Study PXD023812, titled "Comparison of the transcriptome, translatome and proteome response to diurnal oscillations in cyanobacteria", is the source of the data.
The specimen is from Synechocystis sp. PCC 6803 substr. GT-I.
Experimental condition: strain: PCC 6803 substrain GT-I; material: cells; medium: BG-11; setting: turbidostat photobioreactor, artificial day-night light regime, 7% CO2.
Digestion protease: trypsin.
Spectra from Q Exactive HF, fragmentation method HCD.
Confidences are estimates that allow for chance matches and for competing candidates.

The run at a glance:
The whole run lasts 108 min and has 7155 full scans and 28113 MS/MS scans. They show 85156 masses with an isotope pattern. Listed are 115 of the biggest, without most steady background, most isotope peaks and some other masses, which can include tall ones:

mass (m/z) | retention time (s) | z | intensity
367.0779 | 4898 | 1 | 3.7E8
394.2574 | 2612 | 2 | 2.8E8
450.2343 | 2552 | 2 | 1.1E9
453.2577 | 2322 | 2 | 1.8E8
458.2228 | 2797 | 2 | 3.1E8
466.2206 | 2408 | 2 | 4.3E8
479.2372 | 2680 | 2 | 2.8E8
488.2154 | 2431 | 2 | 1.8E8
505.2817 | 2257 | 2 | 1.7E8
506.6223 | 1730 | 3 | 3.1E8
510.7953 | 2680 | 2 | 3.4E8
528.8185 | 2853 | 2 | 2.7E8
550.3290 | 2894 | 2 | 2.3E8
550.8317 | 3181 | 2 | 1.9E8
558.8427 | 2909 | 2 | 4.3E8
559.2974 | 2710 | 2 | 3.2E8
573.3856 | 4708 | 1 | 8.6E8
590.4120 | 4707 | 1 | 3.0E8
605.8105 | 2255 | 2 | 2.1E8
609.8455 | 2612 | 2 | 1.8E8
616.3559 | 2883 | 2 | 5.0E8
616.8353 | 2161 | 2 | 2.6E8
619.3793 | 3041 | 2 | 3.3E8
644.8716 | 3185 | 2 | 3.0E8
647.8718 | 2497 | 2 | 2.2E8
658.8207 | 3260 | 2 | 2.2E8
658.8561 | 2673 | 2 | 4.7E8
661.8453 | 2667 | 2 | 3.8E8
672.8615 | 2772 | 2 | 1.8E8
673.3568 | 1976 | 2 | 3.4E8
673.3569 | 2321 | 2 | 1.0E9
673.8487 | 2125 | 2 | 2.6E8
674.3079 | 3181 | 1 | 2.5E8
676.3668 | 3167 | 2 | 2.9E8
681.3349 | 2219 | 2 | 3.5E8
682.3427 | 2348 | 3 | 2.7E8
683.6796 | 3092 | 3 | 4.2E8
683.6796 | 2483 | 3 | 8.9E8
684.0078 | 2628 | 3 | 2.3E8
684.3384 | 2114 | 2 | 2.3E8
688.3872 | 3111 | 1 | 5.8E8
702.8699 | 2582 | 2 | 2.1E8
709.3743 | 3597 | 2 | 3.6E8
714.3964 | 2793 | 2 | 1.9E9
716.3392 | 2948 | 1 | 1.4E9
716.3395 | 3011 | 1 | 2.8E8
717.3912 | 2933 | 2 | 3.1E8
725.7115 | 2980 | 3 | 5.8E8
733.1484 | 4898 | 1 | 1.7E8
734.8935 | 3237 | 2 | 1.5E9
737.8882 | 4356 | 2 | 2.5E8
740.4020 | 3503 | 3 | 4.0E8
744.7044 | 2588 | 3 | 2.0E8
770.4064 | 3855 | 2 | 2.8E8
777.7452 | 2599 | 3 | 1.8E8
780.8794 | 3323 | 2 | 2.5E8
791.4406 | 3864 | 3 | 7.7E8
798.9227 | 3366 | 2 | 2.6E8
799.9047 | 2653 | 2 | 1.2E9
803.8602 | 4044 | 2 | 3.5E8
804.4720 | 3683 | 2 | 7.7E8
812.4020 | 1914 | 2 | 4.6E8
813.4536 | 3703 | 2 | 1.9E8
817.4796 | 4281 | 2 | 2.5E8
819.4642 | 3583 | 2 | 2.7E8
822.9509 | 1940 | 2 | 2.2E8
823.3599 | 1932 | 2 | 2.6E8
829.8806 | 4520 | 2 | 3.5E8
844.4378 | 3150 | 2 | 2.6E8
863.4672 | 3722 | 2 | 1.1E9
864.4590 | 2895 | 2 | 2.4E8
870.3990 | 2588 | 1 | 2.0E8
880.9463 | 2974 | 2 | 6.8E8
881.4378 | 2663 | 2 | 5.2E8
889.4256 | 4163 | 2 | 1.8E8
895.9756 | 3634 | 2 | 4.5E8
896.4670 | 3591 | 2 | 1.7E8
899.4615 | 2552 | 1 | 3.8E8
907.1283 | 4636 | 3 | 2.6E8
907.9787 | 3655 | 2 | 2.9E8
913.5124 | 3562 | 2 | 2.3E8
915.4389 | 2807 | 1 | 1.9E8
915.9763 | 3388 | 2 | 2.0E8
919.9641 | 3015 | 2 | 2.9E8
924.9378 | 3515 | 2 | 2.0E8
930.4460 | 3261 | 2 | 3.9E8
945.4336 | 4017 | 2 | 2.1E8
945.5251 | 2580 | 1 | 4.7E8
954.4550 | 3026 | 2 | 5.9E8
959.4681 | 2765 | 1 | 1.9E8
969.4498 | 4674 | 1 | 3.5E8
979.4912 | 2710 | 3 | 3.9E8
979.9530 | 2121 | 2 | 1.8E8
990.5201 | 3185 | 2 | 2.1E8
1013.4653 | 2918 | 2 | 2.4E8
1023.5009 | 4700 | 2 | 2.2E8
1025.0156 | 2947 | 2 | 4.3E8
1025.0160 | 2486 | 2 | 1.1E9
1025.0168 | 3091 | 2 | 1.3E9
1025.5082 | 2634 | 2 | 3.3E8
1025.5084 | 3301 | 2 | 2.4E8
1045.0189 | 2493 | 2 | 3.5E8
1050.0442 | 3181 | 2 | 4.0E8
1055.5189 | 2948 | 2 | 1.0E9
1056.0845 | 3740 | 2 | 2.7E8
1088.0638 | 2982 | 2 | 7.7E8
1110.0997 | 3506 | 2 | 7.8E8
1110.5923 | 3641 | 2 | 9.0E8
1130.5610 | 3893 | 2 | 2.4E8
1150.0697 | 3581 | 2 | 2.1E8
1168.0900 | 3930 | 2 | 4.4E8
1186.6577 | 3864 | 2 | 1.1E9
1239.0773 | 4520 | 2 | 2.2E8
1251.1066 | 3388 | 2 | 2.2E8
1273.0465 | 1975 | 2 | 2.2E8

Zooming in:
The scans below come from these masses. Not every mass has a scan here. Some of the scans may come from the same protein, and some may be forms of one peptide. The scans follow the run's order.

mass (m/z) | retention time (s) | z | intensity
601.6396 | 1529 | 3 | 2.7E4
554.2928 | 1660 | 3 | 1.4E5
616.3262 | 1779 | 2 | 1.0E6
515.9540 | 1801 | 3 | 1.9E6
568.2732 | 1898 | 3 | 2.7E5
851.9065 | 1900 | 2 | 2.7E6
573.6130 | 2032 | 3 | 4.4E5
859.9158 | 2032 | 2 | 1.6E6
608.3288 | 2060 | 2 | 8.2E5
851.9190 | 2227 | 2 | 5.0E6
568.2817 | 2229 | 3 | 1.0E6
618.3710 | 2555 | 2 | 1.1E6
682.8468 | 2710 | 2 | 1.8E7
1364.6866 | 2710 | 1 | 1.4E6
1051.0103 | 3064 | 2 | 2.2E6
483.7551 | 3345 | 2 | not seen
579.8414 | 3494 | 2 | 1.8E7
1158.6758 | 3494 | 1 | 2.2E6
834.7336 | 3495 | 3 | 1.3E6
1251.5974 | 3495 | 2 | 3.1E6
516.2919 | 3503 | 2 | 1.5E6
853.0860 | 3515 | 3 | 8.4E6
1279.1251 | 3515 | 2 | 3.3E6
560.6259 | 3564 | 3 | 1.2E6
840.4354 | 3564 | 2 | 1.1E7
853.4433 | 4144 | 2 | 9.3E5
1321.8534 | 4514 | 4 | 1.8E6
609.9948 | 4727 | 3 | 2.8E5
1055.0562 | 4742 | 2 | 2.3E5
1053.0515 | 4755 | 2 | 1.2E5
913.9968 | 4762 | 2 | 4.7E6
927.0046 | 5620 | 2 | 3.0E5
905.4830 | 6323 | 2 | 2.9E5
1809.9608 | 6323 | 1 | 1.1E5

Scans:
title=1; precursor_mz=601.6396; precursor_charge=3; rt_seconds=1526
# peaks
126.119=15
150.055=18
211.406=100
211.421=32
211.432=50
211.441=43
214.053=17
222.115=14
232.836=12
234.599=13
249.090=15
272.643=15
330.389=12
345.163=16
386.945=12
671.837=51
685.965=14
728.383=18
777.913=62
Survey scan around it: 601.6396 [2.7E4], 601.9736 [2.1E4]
Explained peaks:
y4-H2O++ 222.12
b2+ 249.09
b12++ 671.84
y13++ 728.38
y14++ 777.91
Potential peptides:
1. TM[+15.9949]VINSPQGLREANEK (0.60)
Protein: Glutathione synthetase (gshB, P73493), if the peptide is right

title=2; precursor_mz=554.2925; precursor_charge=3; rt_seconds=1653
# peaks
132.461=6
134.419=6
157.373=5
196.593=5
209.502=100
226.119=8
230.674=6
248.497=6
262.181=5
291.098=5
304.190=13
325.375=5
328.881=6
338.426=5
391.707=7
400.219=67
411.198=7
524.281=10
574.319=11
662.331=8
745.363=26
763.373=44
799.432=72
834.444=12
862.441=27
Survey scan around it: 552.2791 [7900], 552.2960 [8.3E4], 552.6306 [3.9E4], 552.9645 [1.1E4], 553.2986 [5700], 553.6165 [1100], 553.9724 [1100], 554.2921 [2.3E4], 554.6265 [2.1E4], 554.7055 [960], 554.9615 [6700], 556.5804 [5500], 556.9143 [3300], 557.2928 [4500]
Explained peaks:
internal PQ 226.12
y7-NH3++ 391.71
y7++ 400.22
internal PQAN 411.20
internal PQANI 524.28
y5+ 574.32
b6+ 662.33
b7-H2O+ 745.36
b7+ 763.37
y7+ 799.43
a8+ 834.44
b8+ 862.44
Potential peptides:
1. TFRAGETVPQANIEK (0.90)
Protein: Elongation factor P (efp, Q55119)

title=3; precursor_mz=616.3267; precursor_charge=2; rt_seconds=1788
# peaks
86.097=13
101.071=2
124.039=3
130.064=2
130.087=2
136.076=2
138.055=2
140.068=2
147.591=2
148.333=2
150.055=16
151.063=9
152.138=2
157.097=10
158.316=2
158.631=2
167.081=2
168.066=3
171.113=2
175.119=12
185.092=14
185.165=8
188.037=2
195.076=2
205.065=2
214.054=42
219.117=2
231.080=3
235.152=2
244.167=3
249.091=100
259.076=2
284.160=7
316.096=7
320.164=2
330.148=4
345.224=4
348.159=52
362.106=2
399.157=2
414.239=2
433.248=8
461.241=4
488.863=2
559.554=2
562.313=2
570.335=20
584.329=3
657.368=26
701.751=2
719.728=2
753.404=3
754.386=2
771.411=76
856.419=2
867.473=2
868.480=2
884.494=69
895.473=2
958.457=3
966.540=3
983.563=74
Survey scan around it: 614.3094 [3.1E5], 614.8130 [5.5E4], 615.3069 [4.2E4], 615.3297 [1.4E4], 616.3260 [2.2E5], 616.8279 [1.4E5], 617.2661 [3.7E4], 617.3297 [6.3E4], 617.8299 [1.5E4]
Explained peaks:
immonium L/I 86.10
immonium Q 101.07
internal GL 171.11
y1+ 175.12
b2-CH4SO+ 185.09
b2-H2O+ 231.08
b2+ 249.09
b3-CH4SO+ 284.16
a3+ 320.16
b3-H2O+ 330.15
y3+ 345.22
b3+ 348.16
a4+ 433.25
b4+ 461.24
y5+ 570.34
p-CH4SO++ 584.33
y6+ 657.37
y7-H2O+ 753.40
y7-NH3+ 754.39
y7+ 771.41
y8-NH3+ 867.47
y8-NH3+ M+1 868.48
y8+ 884.49
y9-NH3+ 966.54
y9+ 983.56
Potential peptides:
1. TM[+15.9949]VINSPQGLR (0.99)
Protein: Glutathione synthetase (gshB, P73493)

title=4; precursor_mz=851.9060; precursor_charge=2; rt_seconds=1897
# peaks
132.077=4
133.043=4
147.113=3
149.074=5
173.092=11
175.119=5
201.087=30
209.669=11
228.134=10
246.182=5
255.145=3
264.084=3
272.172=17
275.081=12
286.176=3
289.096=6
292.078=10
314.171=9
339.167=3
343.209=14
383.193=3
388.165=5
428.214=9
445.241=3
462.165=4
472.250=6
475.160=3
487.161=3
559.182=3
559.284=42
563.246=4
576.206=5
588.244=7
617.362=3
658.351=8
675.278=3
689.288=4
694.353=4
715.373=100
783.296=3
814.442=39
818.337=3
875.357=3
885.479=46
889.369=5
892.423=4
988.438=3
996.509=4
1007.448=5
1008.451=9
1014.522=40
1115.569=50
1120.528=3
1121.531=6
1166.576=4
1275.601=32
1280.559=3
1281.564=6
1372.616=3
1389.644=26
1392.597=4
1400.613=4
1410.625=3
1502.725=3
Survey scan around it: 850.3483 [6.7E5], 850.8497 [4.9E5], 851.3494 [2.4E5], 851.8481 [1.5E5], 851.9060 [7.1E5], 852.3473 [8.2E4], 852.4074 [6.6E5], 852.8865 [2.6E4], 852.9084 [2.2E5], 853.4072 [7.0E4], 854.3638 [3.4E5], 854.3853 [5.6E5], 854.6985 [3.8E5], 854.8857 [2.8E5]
Explained peaks:
immonium C(cam) 133.04
a2+ 173.09
y1+ 175.12
b2+ 201.09
internal IN 228.13
y2-NH3+ 255.15
y2+ 272.17
internal NC[+57.0215] 275.08
a3+ 286.18
b3+ 314.17
y3+ 343.21
internal INC[+57.0215] 388.17
b4+ 428.21
internal C[+57.0215]TEA 462.17
y4+ 472.25
y5+ 559.28
b5+ 588.24
y6+ 658.35
b6+ 689.29
y7+ 715.37
y8+ 814.44
b7+ 818.34
y9+ 885.48
b8+ 889.37
b9+ 988.44
y10-H2O+ 996.51
y10+ 1014.52
y11+ 1115.57
y12+ 1275.60
y13-NH3+ 1372.62
y13+ 1389.64
y14+ 1502.73
Potential peptides:
1. AEINC[+57.0215]TEAVGVSEAPR (0.99)
Protein: Hydrogenase large subunit (hoxH, P74018)
Probable co-eluting peptide: MC[+57.0215]QC[+57.0215]LDC[+57.0215]DASNVVK, charge 2, m/z 850.35; its peaks: y1+ 147.11, y2+ 246.18, b2+ 292.08, y6+ 617.36, y8+ 892.42, y9+ 1007.45, y10+ 1120.53, y11+ 1280.56

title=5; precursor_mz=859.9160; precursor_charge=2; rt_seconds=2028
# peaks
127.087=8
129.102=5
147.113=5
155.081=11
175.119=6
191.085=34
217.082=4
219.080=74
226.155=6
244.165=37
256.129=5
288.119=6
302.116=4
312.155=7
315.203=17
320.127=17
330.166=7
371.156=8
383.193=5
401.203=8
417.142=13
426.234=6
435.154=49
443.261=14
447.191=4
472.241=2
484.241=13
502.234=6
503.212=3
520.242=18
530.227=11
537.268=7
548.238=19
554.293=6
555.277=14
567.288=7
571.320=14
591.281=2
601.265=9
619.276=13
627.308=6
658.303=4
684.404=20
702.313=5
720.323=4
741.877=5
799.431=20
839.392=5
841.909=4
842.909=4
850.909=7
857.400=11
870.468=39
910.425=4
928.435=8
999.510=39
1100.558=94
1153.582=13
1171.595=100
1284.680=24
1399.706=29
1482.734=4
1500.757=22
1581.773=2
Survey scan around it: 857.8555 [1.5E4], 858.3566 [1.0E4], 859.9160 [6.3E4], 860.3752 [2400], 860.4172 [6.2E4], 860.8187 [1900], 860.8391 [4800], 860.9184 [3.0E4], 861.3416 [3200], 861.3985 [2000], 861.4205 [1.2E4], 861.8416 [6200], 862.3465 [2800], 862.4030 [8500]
Explained peaks:
y1-H2O+ 129.10
y1+ 147.11
b2-CH4SO+ 155.08
a2+ 191.09
internal TD 217.08
b2+ 219.08
y2-H2O+ 226.16
y2+ 244.17
b3-CH4SO+ 256.13
internal ATD 288.12
b3-H2O+ 302.12
internal TDL-H2O 312.16
y3+ 315.20
b3+ 320.13
internal TDL 330.17
b4-CH4SO+ 371.16
internal ATDL 401.20
b4-H2O+ 417.14
y4-NH3+ 426.23
b4+ 435.15
y4+ 443.26
b5-CH4SO+ 484.24
a5+ 520.24
b5-H2O+ 530.23
b5+ 548.24
y5-NH3+ 554.29
b6-CH4SO+ 555.28
y5+ 571.32
a6+ 591.28
b6-H2O+ 601.27
b6+ 619.28
y6+ 684.40
b7-H2O+ 702.31
b7+ 720.32
y14-H2O++ 741.88
y7+ 799.43
p-H2O++ 850.91
y8+ 870.47
y9+ 999.51
y10+ 1100.56
y11-H2O+ 1153.58
y11+ 1171.60
y12+ 1284.68
y13+ 1399.71
y14-H2O+ 1482.73
y14+ 1500.76
Potential peptides:
1. M[+15.9949]ATDLATEADIQQAPK (0.99)
Protein: Translation initiation factor IF-3 (infC, P72874)

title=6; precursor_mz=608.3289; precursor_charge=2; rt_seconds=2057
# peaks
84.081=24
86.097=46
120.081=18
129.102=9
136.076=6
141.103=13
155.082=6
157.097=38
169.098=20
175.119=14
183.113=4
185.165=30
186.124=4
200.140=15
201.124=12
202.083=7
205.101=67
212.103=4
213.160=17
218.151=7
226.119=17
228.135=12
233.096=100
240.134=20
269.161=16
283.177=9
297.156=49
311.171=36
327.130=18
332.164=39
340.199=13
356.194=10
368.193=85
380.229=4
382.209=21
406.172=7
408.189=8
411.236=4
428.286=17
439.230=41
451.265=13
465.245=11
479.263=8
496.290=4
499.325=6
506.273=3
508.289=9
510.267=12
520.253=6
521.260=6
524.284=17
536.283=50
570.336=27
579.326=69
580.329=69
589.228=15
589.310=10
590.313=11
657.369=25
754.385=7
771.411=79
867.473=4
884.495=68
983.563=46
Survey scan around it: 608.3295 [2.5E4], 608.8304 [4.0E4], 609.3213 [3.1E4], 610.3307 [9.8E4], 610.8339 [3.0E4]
Compared with scan 3, this peptide measures about 16.00 Da lighter. Shared peaks include that scan's y1+, y5+, y6+, y7+, y8+ and y9+. Shifted by that mass: that scan's b2+ to 233.10, b3+ to 332.16.
Explained peaks:
immonium L/I 86.10
y1+ 175.12
a2+ 205.10
b2+ 233.10
b3+ 332.16
y5+ 570.34
y6+ 657.37
y7-NH3+ 754.39
y7+ 771.41
y8-NH3+ 867.47
y8+ 884.50
y9+ 983.56
Potential peptides:
1. TMVINSPQGLR (0.99)
Protein: Glutathione synthetase (gshB, P73493)

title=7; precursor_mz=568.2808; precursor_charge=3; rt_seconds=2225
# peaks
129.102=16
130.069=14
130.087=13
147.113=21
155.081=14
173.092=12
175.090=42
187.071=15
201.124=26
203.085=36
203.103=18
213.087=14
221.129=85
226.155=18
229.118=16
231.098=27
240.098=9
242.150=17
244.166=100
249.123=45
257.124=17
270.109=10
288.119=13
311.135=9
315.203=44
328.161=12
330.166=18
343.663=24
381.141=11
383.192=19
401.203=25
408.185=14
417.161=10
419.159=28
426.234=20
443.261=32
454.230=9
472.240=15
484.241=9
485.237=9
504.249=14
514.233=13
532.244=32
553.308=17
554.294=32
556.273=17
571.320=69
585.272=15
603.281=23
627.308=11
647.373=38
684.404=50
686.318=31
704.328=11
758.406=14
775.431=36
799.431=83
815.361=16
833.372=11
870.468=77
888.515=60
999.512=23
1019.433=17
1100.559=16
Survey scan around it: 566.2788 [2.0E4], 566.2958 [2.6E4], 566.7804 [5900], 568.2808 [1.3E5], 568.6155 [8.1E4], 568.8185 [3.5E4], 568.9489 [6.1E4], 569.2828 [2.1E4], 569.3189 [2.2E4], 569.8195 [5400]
Compared with scan 5, the neutral mass is about 16.00 Da lighter. The peaks in common include scan 5's y3+, y4+, y5+, y6+, y7+, y8+, y9+ and y10+. Shifted by that mass: scan 5's b2+ to 203.09, b4+ to 419.16, b5+ to 532.24, b6+ to 603.28, b7+ to 704.33.
Explained peaks:
y1-H2O+ 129.10
y1-NH3+ 130.09
y1+ 147.11
internal AT-H2O 155.08
internal AT 173.09
a2+ 175.09
internal AD 187.07
internal DL-CO 201.12
b2+ 203.09
internal TE-CO 203.10
internal TE-H2O 213.09
y2-H2O+ 226.16
internal DL 229.12
internal TE 231.10
internal IQ 242.15
y2+ 244.17
internal QQ 257.12
internal ATD-H2O 270.11
internal ATD 288.12
y3+ 315.20
internal QQA 328.16
internal TDL 330.17
internal ATDL 401.20
internal TEAD 417.16
b4+ 419.16
y4-NH3+ 426.23
y4+ 443.26
internal DIQQ 485.24
a5+ 504.25
b5-H2O+ 514.23
b5+ 532.24
y5-NH3+ 554.29
y5+ 571.32
b6-H2O+ 585.27
b6+ 603.28
y6+ 684.40
b7-H2O+ 686.32
b7+ 704.33
y7+ 799.43
b8-H2O+ 815.36
b8+ 833.37
y8+ 870.47
y9+ 999.51
b10+ 1019.43
y10+ 1100.56
Potential peptides:
1. MATDLATEADIQQAPK (0.99)
Protein: Translation initiation factor IF-3 (infC, P72874)

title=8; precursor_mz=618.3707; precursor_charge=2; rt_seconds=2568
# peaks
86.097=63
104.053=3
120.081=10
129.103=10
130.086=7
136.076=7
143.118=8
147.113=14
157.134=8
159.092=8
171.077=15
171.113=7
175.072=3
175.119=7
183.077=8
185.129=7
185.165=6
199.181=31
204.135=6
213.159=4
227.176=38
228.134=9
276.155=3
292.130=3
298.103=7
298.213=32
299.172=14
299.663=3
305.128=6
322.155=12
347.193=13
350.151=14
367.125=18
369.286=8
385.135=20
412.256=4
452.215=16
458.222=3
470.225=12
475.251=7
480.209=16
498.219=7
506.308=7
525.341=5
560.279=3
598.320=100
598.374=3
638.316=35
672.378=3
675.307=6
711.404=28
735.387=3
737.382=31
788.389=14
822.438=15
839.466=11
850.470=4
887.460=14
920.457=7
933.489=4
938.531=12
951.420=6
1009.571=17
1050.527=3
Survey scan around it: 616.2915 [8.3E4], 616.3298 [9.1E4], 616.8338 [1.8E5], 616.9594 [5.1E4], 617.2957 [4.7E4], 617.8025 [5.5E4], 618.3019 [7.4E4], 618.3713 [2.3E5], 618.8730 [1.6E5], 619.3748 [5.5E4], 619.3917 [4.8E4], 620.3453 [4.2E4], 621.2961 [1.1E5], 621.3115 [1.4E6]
Explained peaks:
immonium L/I 86.10
y1-H2O+ 129.10
y1-NH3+ 130.09
internal AV-CO 143.12
y1+ 147.11
internal LA-CO 157.13
internal AV 171.11
internal LA 185.13
a2+ 199.18
b2+ 227.18
internal VQ 228.13
y2+ 276.16
b3+ 298.21
internal AVQ 299.17
y6++ 299.66
internal LAVQ 412.26
internal PPAGE 452.22
b5+ 525.34
y6+ 598.32
y7+ 711.40
y8-NH3+ 822.44
y8+ 839.47
y9+ 938.53
y10+ 1009.57
Potential peptides:
1. LLAVQIPPAGEK (0.99)
Protein: Hydrogenase large subunit (hoxH, P74018)

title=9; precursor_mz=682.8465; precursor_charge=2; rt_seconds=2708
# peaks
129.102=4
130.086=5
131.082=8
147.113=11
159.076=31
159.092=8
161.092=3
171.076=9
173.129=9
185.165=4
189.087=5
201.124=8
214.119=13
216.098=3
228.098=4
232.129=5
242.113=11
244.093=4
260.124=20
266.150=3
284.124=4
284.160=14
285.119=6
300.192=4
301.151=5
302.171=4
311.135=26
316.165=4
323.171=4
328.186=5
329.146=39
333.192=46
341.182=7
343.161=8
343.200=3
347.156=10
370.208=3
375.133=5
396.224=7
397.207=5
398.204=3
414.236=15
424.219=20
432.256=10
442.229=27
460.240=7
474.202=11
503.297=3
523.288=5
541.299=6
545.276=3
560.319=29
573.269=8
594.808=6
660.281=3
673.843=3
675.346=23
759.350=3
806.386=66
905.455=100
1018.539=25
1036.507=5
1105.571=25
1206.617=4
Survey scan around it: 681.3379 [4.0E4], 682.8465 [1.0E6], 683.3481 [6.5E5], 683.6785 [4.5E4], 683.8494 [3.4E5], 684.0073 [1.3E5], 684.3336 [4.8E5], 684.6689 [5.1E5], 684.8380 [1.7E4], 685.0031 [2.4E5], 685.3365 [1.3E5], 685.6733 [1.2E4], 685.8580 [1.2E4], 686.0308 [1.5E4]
Explained peaks:
y1-H2O+ 129.10
y1-NH3+ 130.09
a2+ 131.08
y1+ 147.11
b2+ 159.08
immonium W 159.09
internal TS-CO 161.09
internal TS-H2O 171.08
internal SI-CO 173.13
internal TS 189.09
internal SI 201.12
a3+ 232.13
b3-H2O+ 242.11
internal DGA 244.09
b3+ 260.12
internal TSI-H2O 284.16
internal SIV 300.19
internal TSI 302.17
y2-NH3+ 316.17
b4-H2O+ 329.15
y2+ 333.19
internal DGAV 343.16
b4+ 347.16
internal MDGA 375.13
y3+ 432.26
b5-H2O+ 442.23
b5+ 460.24
y4+ 503.30
b6-H2O+ 541.30
y5+ 560.32
y11-H2O++ 594.81
p-H2O++ 673.84
y6+ 675.35
y7+ 806.39
y8+ 905.46
y9+ 1018.54
y10+ 1105.57
y11+ 1206.62
Potential peptides:
1. TGTSIVMDGAVWK (0.99)
Protein: Elongation factor P (efp, Q55119)

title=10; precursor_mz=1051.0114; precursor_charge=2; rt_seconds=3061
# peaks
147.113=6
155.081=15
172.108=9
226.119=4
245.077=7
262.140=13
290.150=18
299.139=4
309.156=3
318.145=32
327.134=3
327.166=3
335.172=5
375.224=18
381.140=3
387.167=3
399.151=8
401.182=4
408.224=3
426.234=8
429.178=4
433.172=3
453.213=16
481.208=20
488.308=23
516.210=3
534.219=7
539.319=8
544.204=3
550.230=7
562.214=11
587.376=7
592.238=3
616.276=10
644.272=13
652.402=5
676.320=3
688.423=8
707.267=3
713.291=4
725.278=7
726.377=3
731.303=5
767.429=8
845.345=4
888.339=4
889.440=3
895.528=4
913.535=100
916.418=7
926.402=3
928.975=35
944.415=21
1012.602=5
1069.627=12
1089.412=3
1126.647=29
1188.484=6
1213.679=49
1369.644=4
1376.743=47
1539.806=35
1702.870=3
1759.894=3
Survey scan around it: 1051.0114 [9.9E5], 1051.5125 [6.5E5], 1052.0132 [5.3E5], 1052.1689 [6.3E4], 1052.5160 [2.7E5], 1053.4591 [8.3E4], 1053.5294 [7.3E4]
Explained peaks:
y1+ 147.11
internal PG 155.08
internal PQ 226.12
b2+ 245.08
y2+ 262.14
internal YY-CO 299.14
internal PQT-H2O 309.16
internal PGY 318.15
internal YY 327.13
internal PQT 327.17
y3+ 375.22
b4-H2O+ 381.14
b4+ 399.15
internal VPQT 426.23
internal PGYY 481.21
y4+ 488.31
a5+ 534.22
internal PQTVI 539.32
b5-H2O+ 544.20
b5+ 562.21
y5+ 587.38
internal PGYYY 644.27
internal PQTVIL 652.40
y6+ 688.42
b6-H2O+ 707.27
b6+ 725.28
internal PGYYYS 731.30
b7+ 888.34
y8-H2O+ 895.53
y8+ 913.54
y17++ 928.98
y9+ 1012.60
y10+ 1069.63
b10+ 1089.41
y11+ 1126.65
b11+ 1188.48
y12+ 1213.68
y13+ 1376.74
y14+ 1539.81
y15+ 1702.87
y16+ 1759.89
Potential peptides:
1. DEPGYYYSGGVPQTVILDK (0.99)
Protein: Thylakoid membrane protein slr1796 (slr1796, P72804)

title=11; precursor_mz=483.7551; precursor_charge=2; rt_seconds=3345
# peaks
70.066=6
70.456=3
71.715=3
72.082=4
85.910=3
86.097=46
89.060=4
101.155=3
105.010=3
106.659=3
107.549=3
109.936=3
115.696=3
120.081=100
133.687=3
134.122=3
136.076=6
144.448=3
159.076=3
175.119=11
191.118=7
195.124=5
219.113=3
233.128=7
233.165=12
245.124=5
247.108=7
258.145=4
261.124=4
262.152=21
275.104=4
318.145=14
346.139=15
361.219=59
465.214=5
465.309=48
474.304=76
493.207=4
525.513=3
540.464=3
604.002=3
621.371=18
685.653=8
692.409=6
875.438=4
Explained peaks:
immonium V 72.08
immonium L/I 86.10
immonium F 120.08
immonium Y 136.08
y1+ 175.12
internal AF-CO 191.12
internal AF 219.11
y2-NH3+ 245.12
a2+ 247.11
y2+ 262.15
b2+ 275.10
a3+ 318.15
b3+ 346.14
y3+ 361.22
a4+ 465.21
y4+ 474.30
b4+ 493.21
y5+ 621.37
y6+ 692.41
Potential peptides:
1. [-17.0265]-QYAFIVSR (0.99)
Protein: Thylakoid membrane protein slr1796 (slr1796, P72804)

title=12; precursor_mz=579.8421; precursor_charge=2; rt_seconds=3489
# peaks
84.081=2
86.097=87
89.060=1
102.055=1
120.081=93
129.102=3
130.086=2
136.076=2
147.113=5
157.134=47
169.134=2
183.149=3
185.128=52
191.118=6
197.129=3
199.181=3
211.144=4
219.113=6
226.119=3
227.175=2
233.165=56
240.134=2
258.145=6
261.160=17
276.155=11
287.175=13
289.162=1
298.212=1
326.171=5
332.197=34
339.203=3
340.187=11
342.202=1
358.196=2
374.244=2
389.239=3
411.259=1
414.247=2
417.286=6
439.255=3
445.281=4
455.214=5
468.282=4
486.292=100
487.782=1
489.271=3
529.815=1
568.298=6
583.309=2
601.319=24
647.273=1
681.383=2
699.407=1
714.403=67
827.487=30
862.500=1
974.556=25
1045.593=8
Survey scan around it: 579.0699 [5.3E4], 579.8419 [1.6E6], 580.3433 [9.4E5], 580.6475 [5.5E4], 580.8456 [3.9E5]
Explained peaks:
immonium K-NH3 84.08
immonium L/I 86.10
immonium E 102.06
immonium F 120.08
y1-H2O+ 129.10
y1-NH3+ 130.09
y1+ 147.11
a2+ 157.13
internal PL-CO 183.15
b2+ 185.13
internal AF-CO 191.12
internal II-CO 199.18
internal PL 211.14
internal AF 219.11
internal II 227.18
internal FI-CO 233.17
y2-H2O+ 258.15
internal FI 261.16
y2+ 276.16
internal IDP 326.17
b3+ 332.20
internal PLE 340.19
internal IID 342.20
internal FII 374.24
y3+ 389.24
y7++ 414.25
a4+ 417.29
internal IIDP 439.26
b4+ 445.28
internal DPLE 455.21
y4-H2O+ 468.28
y4+ 486.29
y8++ 487.78
internal FIID 489.27
y5-H2O+ 583.31
y5+ 601.32
y6+ 714.40
y7+ 827.49
y8+ 974.56
y9+ 1045.59
Potential peptides:
1. LAFIIDPLEK (0.99)
Protein: Glutathione synthetase (gshB, P73493)

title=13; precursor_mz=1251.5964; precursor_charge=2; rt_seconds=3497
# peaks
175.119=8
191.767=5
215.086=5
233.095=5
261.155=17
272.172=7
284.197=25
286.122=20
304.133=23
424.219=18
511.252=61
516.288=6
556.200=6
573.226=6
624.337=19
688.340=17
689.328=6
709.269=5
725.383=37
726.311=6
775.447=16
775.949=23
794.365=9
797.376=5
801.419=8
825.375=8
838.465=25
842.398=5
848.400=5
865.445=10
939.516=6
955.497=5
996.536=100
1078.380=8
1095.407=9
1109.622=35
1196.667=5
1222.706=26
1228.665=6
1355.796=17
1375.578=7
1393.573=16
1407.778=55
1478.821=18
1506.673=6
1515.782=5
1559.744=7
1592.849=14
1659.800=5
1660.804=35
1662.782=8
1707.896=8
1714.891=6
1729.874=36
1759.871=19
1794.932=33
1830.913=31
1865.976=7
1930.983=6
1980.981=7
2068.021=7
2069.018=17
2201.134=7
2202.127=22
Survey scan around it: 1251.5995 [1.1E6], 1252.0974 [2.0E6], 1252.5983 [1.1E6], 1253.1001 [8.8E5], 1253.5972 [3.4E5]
Explained peaks:
b2-H2O+ 215.09
b2+ 233.10
y2+ 261.16
internal LIG 284.20
b3-H2O+ 286.12
b3+ 304.13
y3+ 424.22
y4+ 511.25
y5+ 624.34
y6+ 725.38
y7+ 838.47
y8+ 939.52
y9+ 996.54
b11-NH3+ 1078.38
b11+ 1095.41
y10+ 1109.62
y11+ 1222.71
b14-H2O+ 1375.58
b14+ 1393.57
y13+ 1407.78
y14+ 1478.82
b15+ 1506.67
y15+ 1592.85
y16+ 1707.90
y17+ 1794.93
y18+ 1865.98
y19+ 1980.98
y20+ 2068.02
y20+ M+1 2069.02
Potential peptides:
1. MTAMSN[+0.9840]ASDNAGQLIGTLTLSYNK (0.98)
Protein: ATP synthase gamma chain (atpG, P17253)

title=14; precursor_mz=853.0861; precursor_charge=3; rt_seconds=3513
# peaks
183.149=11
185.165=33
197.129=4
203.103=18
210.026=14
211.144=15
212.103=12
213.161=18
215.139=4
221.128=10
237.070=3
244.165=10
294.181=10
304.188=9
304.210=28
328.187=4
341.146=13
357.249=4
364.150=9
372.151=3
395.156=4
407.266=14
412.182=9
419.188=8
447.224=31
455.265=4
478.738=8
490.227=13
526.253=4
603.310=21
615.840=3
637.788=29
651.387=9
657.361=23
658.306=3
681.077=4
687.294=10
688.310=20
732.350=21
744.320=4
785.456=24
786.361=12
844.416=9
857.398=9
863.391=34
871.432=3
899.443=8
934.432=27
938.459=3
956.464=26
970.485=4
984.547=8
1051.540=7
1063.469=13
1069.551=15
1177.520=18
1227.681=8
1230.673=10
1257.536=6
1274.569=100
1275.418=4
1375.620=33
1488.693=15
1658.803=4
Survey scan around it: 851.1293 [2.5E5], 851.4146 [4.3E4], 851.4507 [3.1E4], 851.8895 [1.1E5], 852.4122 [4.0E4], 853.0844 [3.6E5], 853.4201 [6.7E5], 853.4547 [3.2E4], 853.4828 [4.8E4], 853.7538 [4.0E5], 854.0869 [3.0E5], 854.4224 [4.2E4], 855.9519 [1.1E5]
Explained peaks:
a2+ 185.17
internal IT-H2O 197.13
internal PN 212.10
b2+ 213.16
internal IT 215.14
b3+ 328.19
internal PNE 341.15
internal DGAQ 372.15
internal PNEA 412.18
y3+ 419.19
y4+ 490.23
y5+ 603.31
y11++ 637.79
b7+ 658.31
y12++ 688.31
y6+ 732.35
b8+ 786.36
y7+ 863.39
b9+ 899.44
y8+ 934.43
b10-H2O+ 938.46
b10+ 956.46
b11-H2O+ 1051.54
y9+ 1063.47
b11+ 1069.55
y10+ 1177.52
y11-NH3+ 1257.54
y11+ 1274.57
y12+ 1375.62
y13+ 1488.69
y15+ 1658.80
Potential peptides:
1. VIDSDGAQLGIITPNEAMEIADER (0.99)
Protein: Translation initiation factor IF-3 (infC, P72874)

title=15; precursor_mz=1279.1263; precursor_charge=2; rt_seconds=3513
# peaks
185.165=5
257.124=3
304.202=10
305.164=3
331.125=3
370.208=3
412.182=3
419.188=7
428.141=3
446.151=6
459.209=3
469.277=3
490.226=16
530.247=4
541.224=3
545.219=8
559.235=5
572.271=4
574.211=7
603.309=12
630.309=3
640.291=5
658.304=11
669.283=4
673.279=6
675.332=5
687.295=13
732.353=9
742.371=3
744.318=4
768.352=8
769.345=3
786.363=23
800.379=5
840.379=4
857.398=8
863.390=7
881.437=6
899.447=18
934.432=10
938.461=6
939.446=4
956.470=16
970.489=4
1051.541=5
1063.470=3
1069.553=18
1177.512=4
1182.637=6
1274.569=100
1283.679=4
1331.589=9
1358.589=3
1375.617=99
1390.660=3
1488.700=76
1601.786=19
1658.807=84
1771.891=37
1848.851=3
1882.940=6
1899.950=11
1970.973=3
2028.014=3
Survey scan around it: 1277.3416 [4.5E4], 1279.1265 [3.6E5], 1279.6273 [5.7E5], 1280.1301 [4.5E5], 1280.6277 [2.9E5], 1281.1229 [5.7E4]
The same neutral mass as scan 14, at another charge and at about the same time. The peaks in common include scan 14's y7+, y8+, y9+, y10+, y11+, y12+, y13+ and y15+.
Explained peaks:
a2+ 185.17
internal GAQ 257.12
internal SDGA 331.13
internal GAQL 370.21
internal PNEA 412.18
y3+ 419.19
y4+ 490.23
b5+ 530.25
y5+ 603.31
a7+ 630.31
b7-H2O+ 640.29
b7+ 658.30
y6+ 732.35
b8-H2O+ 768.35
b8+ 786.36
y7+ 863.39
b9-H2O+ 881.44
b9+ 899.45
y8+ 934.43
b10-H2O+ 938.46
b10-NH3+ 939.45
b10+ 956.47
b11-H2O+ 1051.54
y9+ 1063.47
b11+ 1069.55
y10+ 1177.51
b12+ 1182.64
y11+ 1274.57
b13+ 1283.68
y12-NH3+ 1358.59
y12+ 1375.62
y13+ 1488.70
y14+ 1601.79
y15+ 1658.81
y16+ 1771.89
y17+ 1899.95
y18+ 1970.97
y19+ 2028.01
Potential peptides:
1. VIDSDGAQLGIITPNEAMEIADER (0.99)
Protein: Translation initiation factor IF-3 (infC, P72874)

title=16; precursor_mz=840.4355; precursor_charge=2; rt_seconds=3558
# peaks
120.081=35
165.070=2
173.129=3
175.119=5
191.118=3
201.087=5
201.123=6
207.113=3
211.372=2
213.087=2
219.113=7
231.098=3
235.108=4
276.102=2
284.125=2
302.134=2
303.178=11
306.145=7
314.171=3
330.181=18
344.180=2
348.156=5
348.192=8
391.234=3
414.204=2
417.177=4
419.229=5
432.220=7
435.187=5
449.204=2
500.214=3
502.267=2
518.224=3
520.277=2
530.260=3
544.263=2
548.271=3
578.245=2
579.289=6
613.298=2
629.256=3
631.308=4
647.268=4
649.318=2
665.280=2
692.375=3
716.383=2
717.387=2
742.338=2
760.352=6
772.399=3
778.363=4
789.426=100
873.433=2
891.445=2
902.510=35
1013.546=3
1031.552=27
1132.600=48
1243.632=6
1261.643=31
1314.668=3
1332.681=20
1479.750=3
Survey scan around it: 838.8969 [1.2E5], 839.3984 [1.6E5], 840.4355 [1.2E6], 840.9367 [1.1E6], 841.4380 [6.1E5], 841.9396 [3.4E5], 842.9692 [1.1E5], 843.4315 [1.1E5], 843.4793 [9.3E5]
Explained peaks:
immonium F 120.08
a2+ 173.13
y1+ 175.12
internal FA-CO 191.12
internal AE 201.09
b2+ 201.12
internal SF-CO 207.11
internal ET-H2O 213.09
internal FA 219.11
internal ET 231.10
internal SF 235.11
internal AET-H2O 284.13
internal AET 302.13
y2+ 303.18
internal SFA 306.15
b3-H2O+ 330.18
internal TEL 344.18
internal FAE 348.16
b3+ 348.19
a4+ 391.23
b4+ 419.23
y3+ 432.22
internal SFAE 435.19
internal FAET 449.20
a5+ 520.28
b5-H2O+ 530.26
b5+ 548.27
y4+ 579.29
b6-H2O+ 631.31
b6+ 649.32
y5+ 692.38
b7-H2O+ 760.35
y6-NH3+ 772.40
b7+ 778.36
y6+ 789.43
b8-H2O+ 873.43
b8+ 891.45
y7+ 902.51
y8-H2O+ 1013.55
y8+ 1031.55
y9+ 1132.60
y10-H2O+ 1243.63
y10+ 1261.64
y11-H2O+ 1314.67
y11+ 1332.68
y12+ 1479.75
Potential peptides:
1. LSFAETELPLFEQR (0.99)
Protein: ATP synthase gamma chain (atpG, P17253)

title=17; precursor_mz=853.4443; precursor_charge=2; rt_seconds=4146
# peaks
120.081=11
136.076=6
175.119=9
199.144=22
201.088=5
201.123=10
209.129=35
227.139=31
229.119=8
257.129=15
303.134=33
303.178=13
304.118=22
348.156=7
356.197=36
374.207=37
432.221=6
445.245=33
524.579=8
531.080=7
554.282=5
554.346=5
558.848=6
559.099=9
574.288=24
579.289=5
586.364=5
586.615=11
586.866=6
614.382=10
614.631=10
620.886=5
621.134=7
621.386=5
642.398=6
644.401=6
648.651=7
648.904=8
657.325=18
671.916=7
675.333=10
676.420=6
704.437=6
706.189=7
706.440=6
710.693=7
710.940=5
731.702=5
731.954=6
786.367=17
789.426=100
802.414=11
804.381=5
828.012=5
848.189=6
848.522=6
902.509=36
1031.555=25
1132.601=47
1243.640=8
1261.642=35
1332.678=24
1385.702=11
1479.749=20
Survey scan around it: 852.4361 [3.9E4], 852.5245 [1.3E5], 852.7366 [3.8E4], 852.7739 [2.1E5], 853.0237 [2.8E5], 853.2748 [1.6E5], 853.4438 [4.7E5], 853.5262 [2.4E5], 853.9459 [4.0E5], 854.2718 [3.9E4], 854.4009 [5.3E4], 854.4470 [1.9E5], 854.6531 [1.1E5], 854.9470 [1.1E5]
Compared with scan 16, the neutral mass is about 26.02 Da heavier. The peaks in common include scan 16's y4+, y6+, y7+, y8+, y9+, y10+, y11+ and y12+. Shifted by that mass: scan 16's b2+ to 227.14, b3+ to 374.21, b4+ to 445.25, b5+ to 574.29, b6+ to 675.33.
Explained peaks:
immonium F 120.08
y1+ 175.12
a2+ 199.14
internal AE 201.09
b2-H2O+ 209.13
b2+ 227.14
y2+ 303.18
internal FAE 348.16
b3-H2O+ 356.20
b3+ 374.21
y3+ 432.22
b4+ 445.25
b5+ 574.29
y4+ 579.29
b6-H2O+ 657.33
b6+ 675.33
b7-H2O+ 786.37
y6+ 789.43
b7+ 804.38
y7+ 902.51
y8+ 1031.56
y9+ 1132.60
y10-H2O+ 1243.64
y10+ 1261.64
y11+ 1332.68
b12-H2O+ 1385.70
y12+ 1479.75
Potential peptides:
1. [+26.0157]-LSFAETELPLFEQR (0.90)
Protein: ATP synthase gamma chain (atpG, P17253)

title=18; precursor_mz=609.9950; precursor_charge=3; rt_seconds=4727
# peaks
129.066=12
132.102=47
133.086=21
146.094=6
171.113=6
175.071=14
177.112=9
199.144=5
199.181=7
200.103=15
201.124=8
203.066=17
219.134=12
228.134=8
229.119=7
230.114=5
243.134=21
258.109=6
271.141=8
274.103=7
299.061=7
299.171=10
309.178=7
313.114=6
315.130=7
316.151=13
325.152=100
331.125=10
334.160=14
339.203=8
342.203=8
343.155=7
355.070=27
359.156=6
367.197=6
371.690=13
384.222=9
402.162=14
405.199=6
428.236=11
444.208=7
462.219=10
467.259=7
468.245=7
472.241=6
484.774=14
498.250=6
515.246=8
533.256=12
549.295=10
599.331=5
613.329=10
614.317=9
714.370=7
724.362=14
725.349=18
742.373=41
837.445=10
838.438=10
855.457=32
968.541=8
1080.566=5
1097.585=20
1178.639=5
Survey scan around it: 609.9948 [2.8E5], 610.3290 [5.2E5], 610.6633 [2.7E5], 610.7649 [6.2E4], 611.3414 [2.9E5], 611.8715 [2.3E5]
Explained peaks:
internal AG 129.07
y1+ 132.10
internal VA 171.11
internal N[+0.9840]S-CO 175.07
internal VV 199.14
b2+ 200.10
y2-H2O+ 201.12
internal N[+0.9840]S 203.07
y2+ 219.13
internal VAG 228.13
internal EV 229.12
internal TQ 230.11
internal EL 243.13
internal QE 258.11
b3+ 271.14
internal AN[+0.9840]S 274.10
internal VAGA 299.17
internal AGAN[+0.9840] 315.13
y3-H2O+ 316.15
internal GAN[+0.9840]S 331.13
y3+ 334.16
internal LEV 342.20
internal TQE 359.16
b4-NH3+ 367.20
b4+ 384.22
y4+ 405.20
y5-H2O+ 444.21
y5+ 462.22
b5-H2O+ 467.26
b5-NH3+ 468.25
internal ITQE 472.24
y6-H2O+ 515.25
y6+ 533.26
b6+ 613.33
y7-H2O+ 614.32
y8-NH3+ 714.37
b7-H2O+ 724.36
b7-NH3+ 725.35
b7+ 742.37
b8-H2O+ 837.45
b8-NH3+ 838.44
b8+ 855.46
b9+ 968.54
b10-NH3+ 1080.57
b10+ 1097.59
b11-H2O+ 1178.64
Potential peptides:
1. QAAITQELLEVVAGAN[+0.9840]SL (0.99)
Protein: ATP synthase gamma chain (atpG, P17253)

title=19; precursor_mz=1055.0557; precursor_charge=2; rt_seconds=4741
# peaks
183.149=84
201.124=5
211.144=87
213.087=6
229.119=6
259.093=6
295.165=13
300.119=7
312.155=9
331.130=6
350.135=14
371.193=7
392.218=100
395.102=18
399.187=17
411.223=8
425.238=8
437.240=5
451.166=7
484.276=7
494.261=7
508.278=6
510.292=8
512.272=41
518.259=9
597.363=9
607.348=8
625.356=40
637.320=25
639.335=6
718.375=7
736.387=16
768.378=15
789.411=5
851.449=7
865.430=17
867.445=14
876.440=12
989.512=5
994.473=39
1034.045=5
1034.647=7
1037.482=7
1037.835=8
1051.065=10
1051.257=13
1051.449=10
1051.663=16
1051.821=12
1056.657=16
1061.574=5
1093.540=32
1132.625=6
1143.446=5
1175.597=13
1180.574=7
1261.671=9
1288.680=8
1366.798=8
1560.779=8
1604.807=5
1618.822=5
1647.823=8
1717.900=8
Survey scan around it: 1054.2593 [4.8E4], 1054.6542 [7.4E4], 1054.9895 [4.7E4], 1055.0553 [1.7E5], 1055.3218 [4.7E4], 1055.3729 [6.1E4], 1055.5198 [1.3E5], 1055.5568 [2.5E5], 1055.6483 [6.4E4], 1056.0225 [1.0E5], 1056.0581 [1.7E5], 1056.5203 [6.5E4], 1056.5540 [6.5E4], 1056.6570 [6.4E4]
Explained peaks:
y2+ 295.17
b3+ 300.12
internal PDV 312.16
a4+ 371.19
y3+ 392.22
b4+ 399.19
internal EPLA 411.22
internal PDVL 425.24
internal IPEP 437.24
a5+ 484.28
b5-H2O+ 494.26
internal PEPLA 508.28
internal PLAEV 510.29
b5+ 512.27
a6+ 597.36
b6-H2O+ 607.35
b6+ 625.36
internal PEPLAE 637.32
internal PLAEVE 639.34
b8+ 851.45
b11+ 1132.63
b12+ 1261.67
b15+ 1618.82
b16+ 1717.90
Potential peptides:
1. SPDVLIPEPLAEVEEVPIY (0.99)
Protein: Sll0556 protein (sll0556, Q55388)

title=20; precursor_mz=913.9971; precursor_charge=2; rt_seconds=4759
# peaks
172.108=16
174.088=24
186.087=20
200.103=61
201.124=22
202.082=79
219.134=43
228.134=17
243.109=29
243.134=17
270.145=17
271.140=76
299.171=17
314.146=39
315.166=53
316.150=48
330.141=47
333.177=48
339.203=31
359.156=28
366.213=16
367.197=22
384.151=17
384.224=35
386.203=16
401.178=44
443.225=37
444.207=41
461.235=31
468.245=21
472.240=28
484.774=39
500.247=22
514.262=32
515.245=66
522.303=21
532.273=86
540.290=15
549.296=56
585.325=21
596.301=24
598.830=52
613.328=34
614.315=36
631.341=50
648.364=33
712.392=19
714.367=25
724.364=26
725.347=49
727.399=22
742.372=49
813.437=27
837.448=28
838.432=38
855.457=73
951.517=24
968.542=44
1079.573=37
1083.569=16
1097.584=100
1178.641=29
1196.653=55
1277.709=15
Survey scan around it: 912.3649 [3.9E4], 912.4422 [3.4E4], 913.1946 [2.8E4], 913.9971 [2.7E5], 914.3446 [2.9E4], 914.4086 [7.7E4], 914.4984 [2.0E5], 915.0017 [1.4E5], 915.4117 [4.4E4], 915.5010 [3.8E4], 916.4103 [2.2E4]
Relative to scan 18, the neutral mass is about 0.98 Da lighter. Recurring here: that scan's b3+, b4+, b6+, b7+, b8+, b9+, b10+ and y2+. Shifted by that mass: that scan's y3+ to 333.18, y5+ to 461.24, y6+ to 532.27.
Explained peaks:
a2+ 172.11
internal NS-CO 174.09
internal AN 186.09
b2+ 200.10
y2-H2O+ 201.12
internal NS 202.08
y2+ 219.13
internal VAG 228.13
internal GAN 243.11
internal EL 243.13
b3+ 271.14
internal VAGA 299.17
internal AGAN 314.15
y3-H2O+ 315.17
y3-NH3+ 316.15
internal GANS 330.14
y3+ 333.18
internal TQE 359.16
b4-H2O+ 366.21
b4-NH3+ 367.20
b4+ 384.22
y4-H2O+ 386.20
y5-H2O+ 443.23
y5-NH3+ 444.21
y5+ 461.24
b5-NH3+ 468.25
internal ITQE 472.24
y6-H2O+ 514.26
y6-NH3+ 515.25
y6+ 532.27
b6-NH3+ 596.30
b6+ 613.33
y7-NH3+ 614.32
y7+ 631.34
y8-H2O+ 712.39
b7-H2O+ 724.36
b7-NH3+ 725.35
b7+ 742.37
b8-H2O+ 837.45
b8-NH3+ 838.43
b8+ 855.46
b9-NH3+ 951.52
b9+ 968.54
b10-H2O+ 1079.57
b10+ 1097.58
b11-H2O+ 1178.64
b11+ 1196.65
b12-H2O+ 1277.71
Potential peptides:
1. QAAITQELLEVVAGANSL (0.99)
Protein: ATP synthase gamma chain (atpG, P17253)

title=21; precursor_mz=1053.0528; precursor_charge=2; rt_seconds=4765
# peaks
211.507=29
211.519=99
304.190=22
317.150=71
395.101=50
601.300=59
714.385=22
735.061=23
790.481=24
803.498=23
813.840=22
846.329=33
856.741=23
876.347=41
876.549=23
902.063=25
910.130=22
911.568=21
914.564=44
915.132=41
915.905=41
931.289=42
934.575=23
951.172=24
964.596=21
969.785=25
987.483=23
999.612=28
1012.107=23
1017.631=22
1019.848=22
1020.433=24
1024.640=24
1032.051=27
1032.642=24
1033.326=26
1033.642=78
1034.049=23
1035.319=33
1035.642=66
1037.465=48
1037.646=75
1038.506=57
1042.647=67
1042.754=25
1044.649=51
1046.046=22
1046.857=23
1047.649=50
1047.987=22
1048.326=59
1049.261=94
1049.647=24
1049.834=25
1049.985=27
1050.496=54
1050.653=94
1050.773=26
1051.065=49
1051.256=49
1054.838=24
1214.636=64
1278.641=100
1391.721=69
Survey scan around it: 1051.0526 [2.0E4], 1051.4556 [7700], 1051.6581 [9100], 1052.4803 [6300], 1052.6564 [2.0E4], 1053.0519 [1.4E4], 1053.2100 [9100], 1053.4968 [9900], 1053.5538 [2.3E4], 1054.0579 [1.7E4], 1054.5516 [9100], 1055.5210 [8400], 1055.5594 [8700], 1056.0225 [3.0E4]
Explained peaks:
b6+ 601.30
b7+ 714.39
y12-CH4SO+ 1214.64
y12+ 1278.64
y13+ 1391.72
Potential peptides:
1. VADIMAILGSIDIIM[+15.9949]GSVDR (0.60)
Protein: NAD(P)H-quinone oxidoreductase subunit H (ndhH, P27724), if the peptide is right

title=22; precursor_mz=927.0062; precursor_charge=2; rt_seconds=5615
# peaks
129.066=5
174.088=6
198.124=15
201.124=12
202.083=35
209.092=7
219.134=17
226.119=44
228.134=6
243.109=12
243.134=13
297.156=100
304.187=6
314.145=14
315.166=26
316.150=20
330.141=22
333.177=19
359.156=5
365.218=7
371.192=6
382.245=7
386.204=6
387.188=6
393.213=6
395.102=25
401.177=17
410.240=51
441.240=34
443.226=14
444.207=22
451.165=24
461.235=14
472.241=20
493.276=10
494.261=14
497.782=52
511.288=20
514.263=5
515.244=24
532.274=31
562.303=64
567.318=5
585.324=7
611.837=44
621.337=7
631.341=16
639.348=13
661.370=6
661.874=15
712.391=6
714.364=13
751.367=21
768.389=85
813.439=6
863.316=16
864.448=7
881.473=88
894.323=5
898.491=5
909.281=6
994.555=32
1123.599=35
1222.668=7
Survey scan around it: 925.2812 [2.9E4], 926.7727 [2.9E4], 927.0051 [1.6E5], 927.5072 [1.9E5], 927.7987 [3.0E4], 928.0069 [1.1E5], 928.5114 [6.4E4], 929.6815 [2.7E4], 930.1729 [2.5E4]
Against scan 20, this peptide measures about 26.02 Da heavier. Recurring here: scan 20's y2+, y3+, y5+, y6+ and y7+. Moved by the same mass: that scan's b2+ to 226.12, b3+ to 297.16, b4+ to 410.24, b6+ to 639.35, b7+ to 768.39.
Explained peaks:
internal AG 129.07
internal NS-CO 174.09
a2+ 198.12
y2-H2O+ 201.12
internal NS 202.08
b2-NH3+ 209.09
y2+ 219.13
b2+ 226.12
internal VAG 228.13
internal GAN 243.11
internal EL 243.13
b3+ 297.16
internal AGAN 314.15
y3-H2O+ 315.17
y3-NH3+ 316.15
internal GANS 330.14
y3+ 333.18
internal TQE 359.16
internal QEL 371.19
a4+ 382.25
y4-H2O+ 386.20
y4-NH3+ 387.19
b4-NH3+ 393.21
b4+ 410.24
y5-H2O+ 443.23
y5-NH3+ 444.21
y5+ 461.24
internal ITQE 472.24
b5-H2O+ 493.28
b5-NH3+ 494.26
b5+ 511.29
y6-H2O+ 514.26
y6-NH3+ 515.24
y6+ 532.27
b6-H2O+ 621.34
y7+ 631.34
b6+ 639.35
b7-NH3+ 751.37
b7+ 768.39
b8-NH3+ 864.45
b8+ 881.47
b9+ 994.56
b10+ 1123.60
b11+ 1222.67
Potential peptides:
1. [+26.0157]-QAAITQELLEVVAGANSL (0.85)
Protein: ATP synthase gamma chain (atpG, P17253)

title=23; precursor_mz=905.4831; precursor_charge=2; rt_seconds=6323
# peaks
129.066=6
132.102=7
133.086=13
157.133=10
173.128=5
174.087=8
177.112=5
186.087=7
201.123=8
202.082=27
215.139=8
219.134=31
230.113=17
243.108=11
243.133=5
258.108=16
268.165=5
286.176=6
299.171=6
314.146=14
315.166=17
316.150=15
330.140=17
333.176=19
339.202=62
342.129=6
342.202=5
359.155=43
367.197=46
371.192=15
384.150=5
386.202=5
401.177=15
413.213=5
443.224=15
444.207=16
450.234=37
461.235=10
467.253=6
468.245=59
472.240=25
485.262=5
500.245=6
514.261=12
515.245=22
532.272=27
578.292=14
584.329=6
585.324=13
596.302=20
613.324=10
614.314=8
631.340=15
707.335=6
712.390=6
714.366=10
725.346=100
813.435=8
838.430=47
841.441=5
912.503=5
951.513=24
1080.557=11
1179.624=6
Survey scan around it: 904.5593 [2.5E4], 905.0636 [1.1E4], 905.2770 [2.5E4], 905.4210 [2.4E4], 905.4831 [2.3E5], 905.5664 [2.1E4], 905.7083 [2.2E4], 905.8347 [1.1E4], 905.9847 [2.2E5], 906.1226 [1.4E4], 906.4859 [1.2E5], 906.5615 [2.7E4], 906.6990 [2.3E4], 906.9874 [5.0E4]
Relative to scan 20, this peptide measures about 17.03 Da lighter. The peaks in common include that scan's y2+, y3+, y5+, y6+ and y7+. Moved by the same mass: scan 20's b4+ to 367.20, b6+ to 596.30, b7+ to 725.35, b8+ to 838.43, b9+ to 951.51.
Explained peaks:
internal AG 129.07
y1+ 132.10
internal NS-CO 174.09
internal AN 186.09
y2-H2O+ 201.12
internal NS 202.08
internal IT 215.14
y2+ 219.13
internal TQ 230.11
internal GAN 243.11
internal EL 243.13
internal QE 258.11
internal AIT-H2O 268.17
internal AIT 286.18
internal VAGA 299.17
internal AGAN 314.15
y3-H2O+ 315.17
y3-NH3+ 316.15
internal GANS 330.14
y3+ 333.18
a4+ 339.20
internal LEV 342.20
internal TQE 359.16
b4+ 367.20
internal QEL 371.19
y4-H2O+ 386.20
y5-H2O+ 443.22
y5-NH3+ 444.21
b5-H2O+ 450.23
y5+ 461.24
b5+ 468.25
internal ITQE 472.24
internal ELLE 485.26
y6-H2O+ 514.26
y6-NH3+ 515.25
y6+ 532.27
b6-H2O+ 578.29
b6+ 596.30
y7-H2O+ 613.32
y7-NH3+ 614.31
y7+ 631.34
b7-H2O+ 707.34
b7+ 725.35
b8+ 838.43
y9-H2O+ 841.44
b9+ 951.51
b10+ 1080.56
b11+ 1179.62
Potential peptides:
1. [-17.0265]-QAAITQELLEVVAGANSL (0.99)
Protein: ATP synthase gamma chain (atpG, P17253)

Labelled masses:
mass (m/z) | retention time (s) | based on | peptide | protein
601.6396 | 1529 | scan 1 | TM[+15.9949]VINSPQGLREANEK (uncertain) | gshB, if the peptide is right
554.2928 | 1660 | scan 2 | TFRAGETVPQANIEK | efp
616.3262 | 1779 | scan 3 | TM[+15.9949]VINSPQGLR | gshB
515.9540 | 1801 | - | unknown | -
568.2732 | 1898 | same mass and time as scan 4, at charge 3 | AEINC[+57.0215]TEAVGVSEAPR | hoxH
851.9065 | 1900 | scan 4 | AEINC[+57.0215]TEAVGVSEAPR | hoxH
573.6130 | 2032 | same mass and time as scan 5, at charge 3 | M[+15.9949]ATDLATEADIQQAPK | infC
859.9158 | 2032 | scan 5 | M[+15.9949]ATDLATEADIQQAPK | infC
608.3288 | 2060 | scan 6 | TMVINSPQGLR | gshB
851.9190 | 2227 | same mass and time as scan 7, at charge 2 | MATDLATEADIQQAPK | infC
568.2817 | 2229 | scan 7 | MATDLATEADIQQAPK | infC
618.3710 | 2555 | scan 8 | LLAVQIPPAGEK | hoxH
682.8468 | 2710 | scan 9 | TGTSIVMDGAVWK | efp
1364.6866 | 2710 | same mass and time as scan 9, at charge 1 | TGTSIVMDGAVWK | efp
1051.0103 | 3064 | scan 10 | DEPGYYYSGGVPQTVILDK | slr1796
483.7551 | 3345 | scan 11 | [-17.0265]-QYAFIVSR | slr1796
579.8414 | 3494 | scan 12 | LAFIIDPLEK | gshB
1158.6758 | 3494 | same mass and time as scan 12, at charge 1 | LAFIIDPLEK | gshB
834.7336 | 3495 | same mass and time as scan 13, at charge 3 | MTAMSN[+0.9840]ASDNAGQLIGTLTLSYNK | atpG
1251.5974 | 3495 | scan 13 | MTAMSN[+0.9840]ASDNAGQLIGTLTLSYNK | atpG
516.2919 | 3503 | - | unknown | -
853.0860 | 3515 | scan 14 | VIDSDGAQLGIITPNEAMEIADER | infC
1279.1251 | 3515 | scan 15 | VIDSDGAQLGIITPNEAMEIADER | infC
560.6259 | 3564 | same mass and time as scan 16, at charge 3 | LSFAETELPLFEQR | atpG
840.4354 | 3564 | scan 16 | LSFAETELPLFEQR | atpG
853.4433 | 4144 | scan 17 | [+26.0157]-LSFAETELPLFEQR | atpG
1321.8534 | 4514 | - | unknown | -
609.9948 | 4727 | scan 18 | QAAITQELLEVVAGAN[+0.9840]SL | atpG
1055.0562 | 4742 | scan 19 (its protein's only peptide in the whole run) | SPDVLIPEPLAEVEEVPIY | Sll0556 protein (Q55388) (rests on one peptide)
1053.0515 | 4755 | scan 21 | VADIMAILGSIDIIM[+15.9949]GSVDR (uncertain) | ndhH, if the peptide is right
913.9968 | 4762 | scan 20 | QAAITQELLEVVAGANSL | atpG
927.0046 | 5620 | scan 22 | [+26.0157]-QAAITQELLEVVAGANSL | atpG
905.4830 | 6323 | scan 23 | [-17.0265]-QAAITQELLEVVAGANSL | atpG
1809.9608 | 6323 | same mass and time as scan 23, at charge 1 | [-17.0265]-QAAITQELLEVVAGANSL | atpG

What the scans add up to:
- Scans 2 and 9: 2 peptides of Elongation factor P (efp, Q55119). These scans cover residues 9-21 and 53-67 of its 187 residues.
- Scans 3, 6 and 12: 2 peptides of Glutathione synthetase (gshB, P73493). These scans cover residues 3-12 and 118-128 of its 320 residues. Scan 1 may belong here too.
- Scans 4 and 8: 2 peptides of Hydrogenase large subunit (hoxH, P74018). These scans cover residues 80-91 and 362-377 of its 474 residues.
- Scans 5, 7, 14 and 15: 2 peptides of Translation initiation factor IF-3 (infC, P72874). These scans cover residues 25-48 and 147-162 of its 177 residues.
- Scans 10 and 11: 2 peptides of Thylakoid membrane protein slr1796 (slr1796, P72804). These scans cover residues 98-105 and 133-151 of its 201 residues.
- Scans 13, 16, 17, 18, 20, 22 and 23: 3 peptides of ATP synthase gamma chain (atpG, P17253). These scans cover residues 60-73, 271-294 and 297-314 of its 314 residues.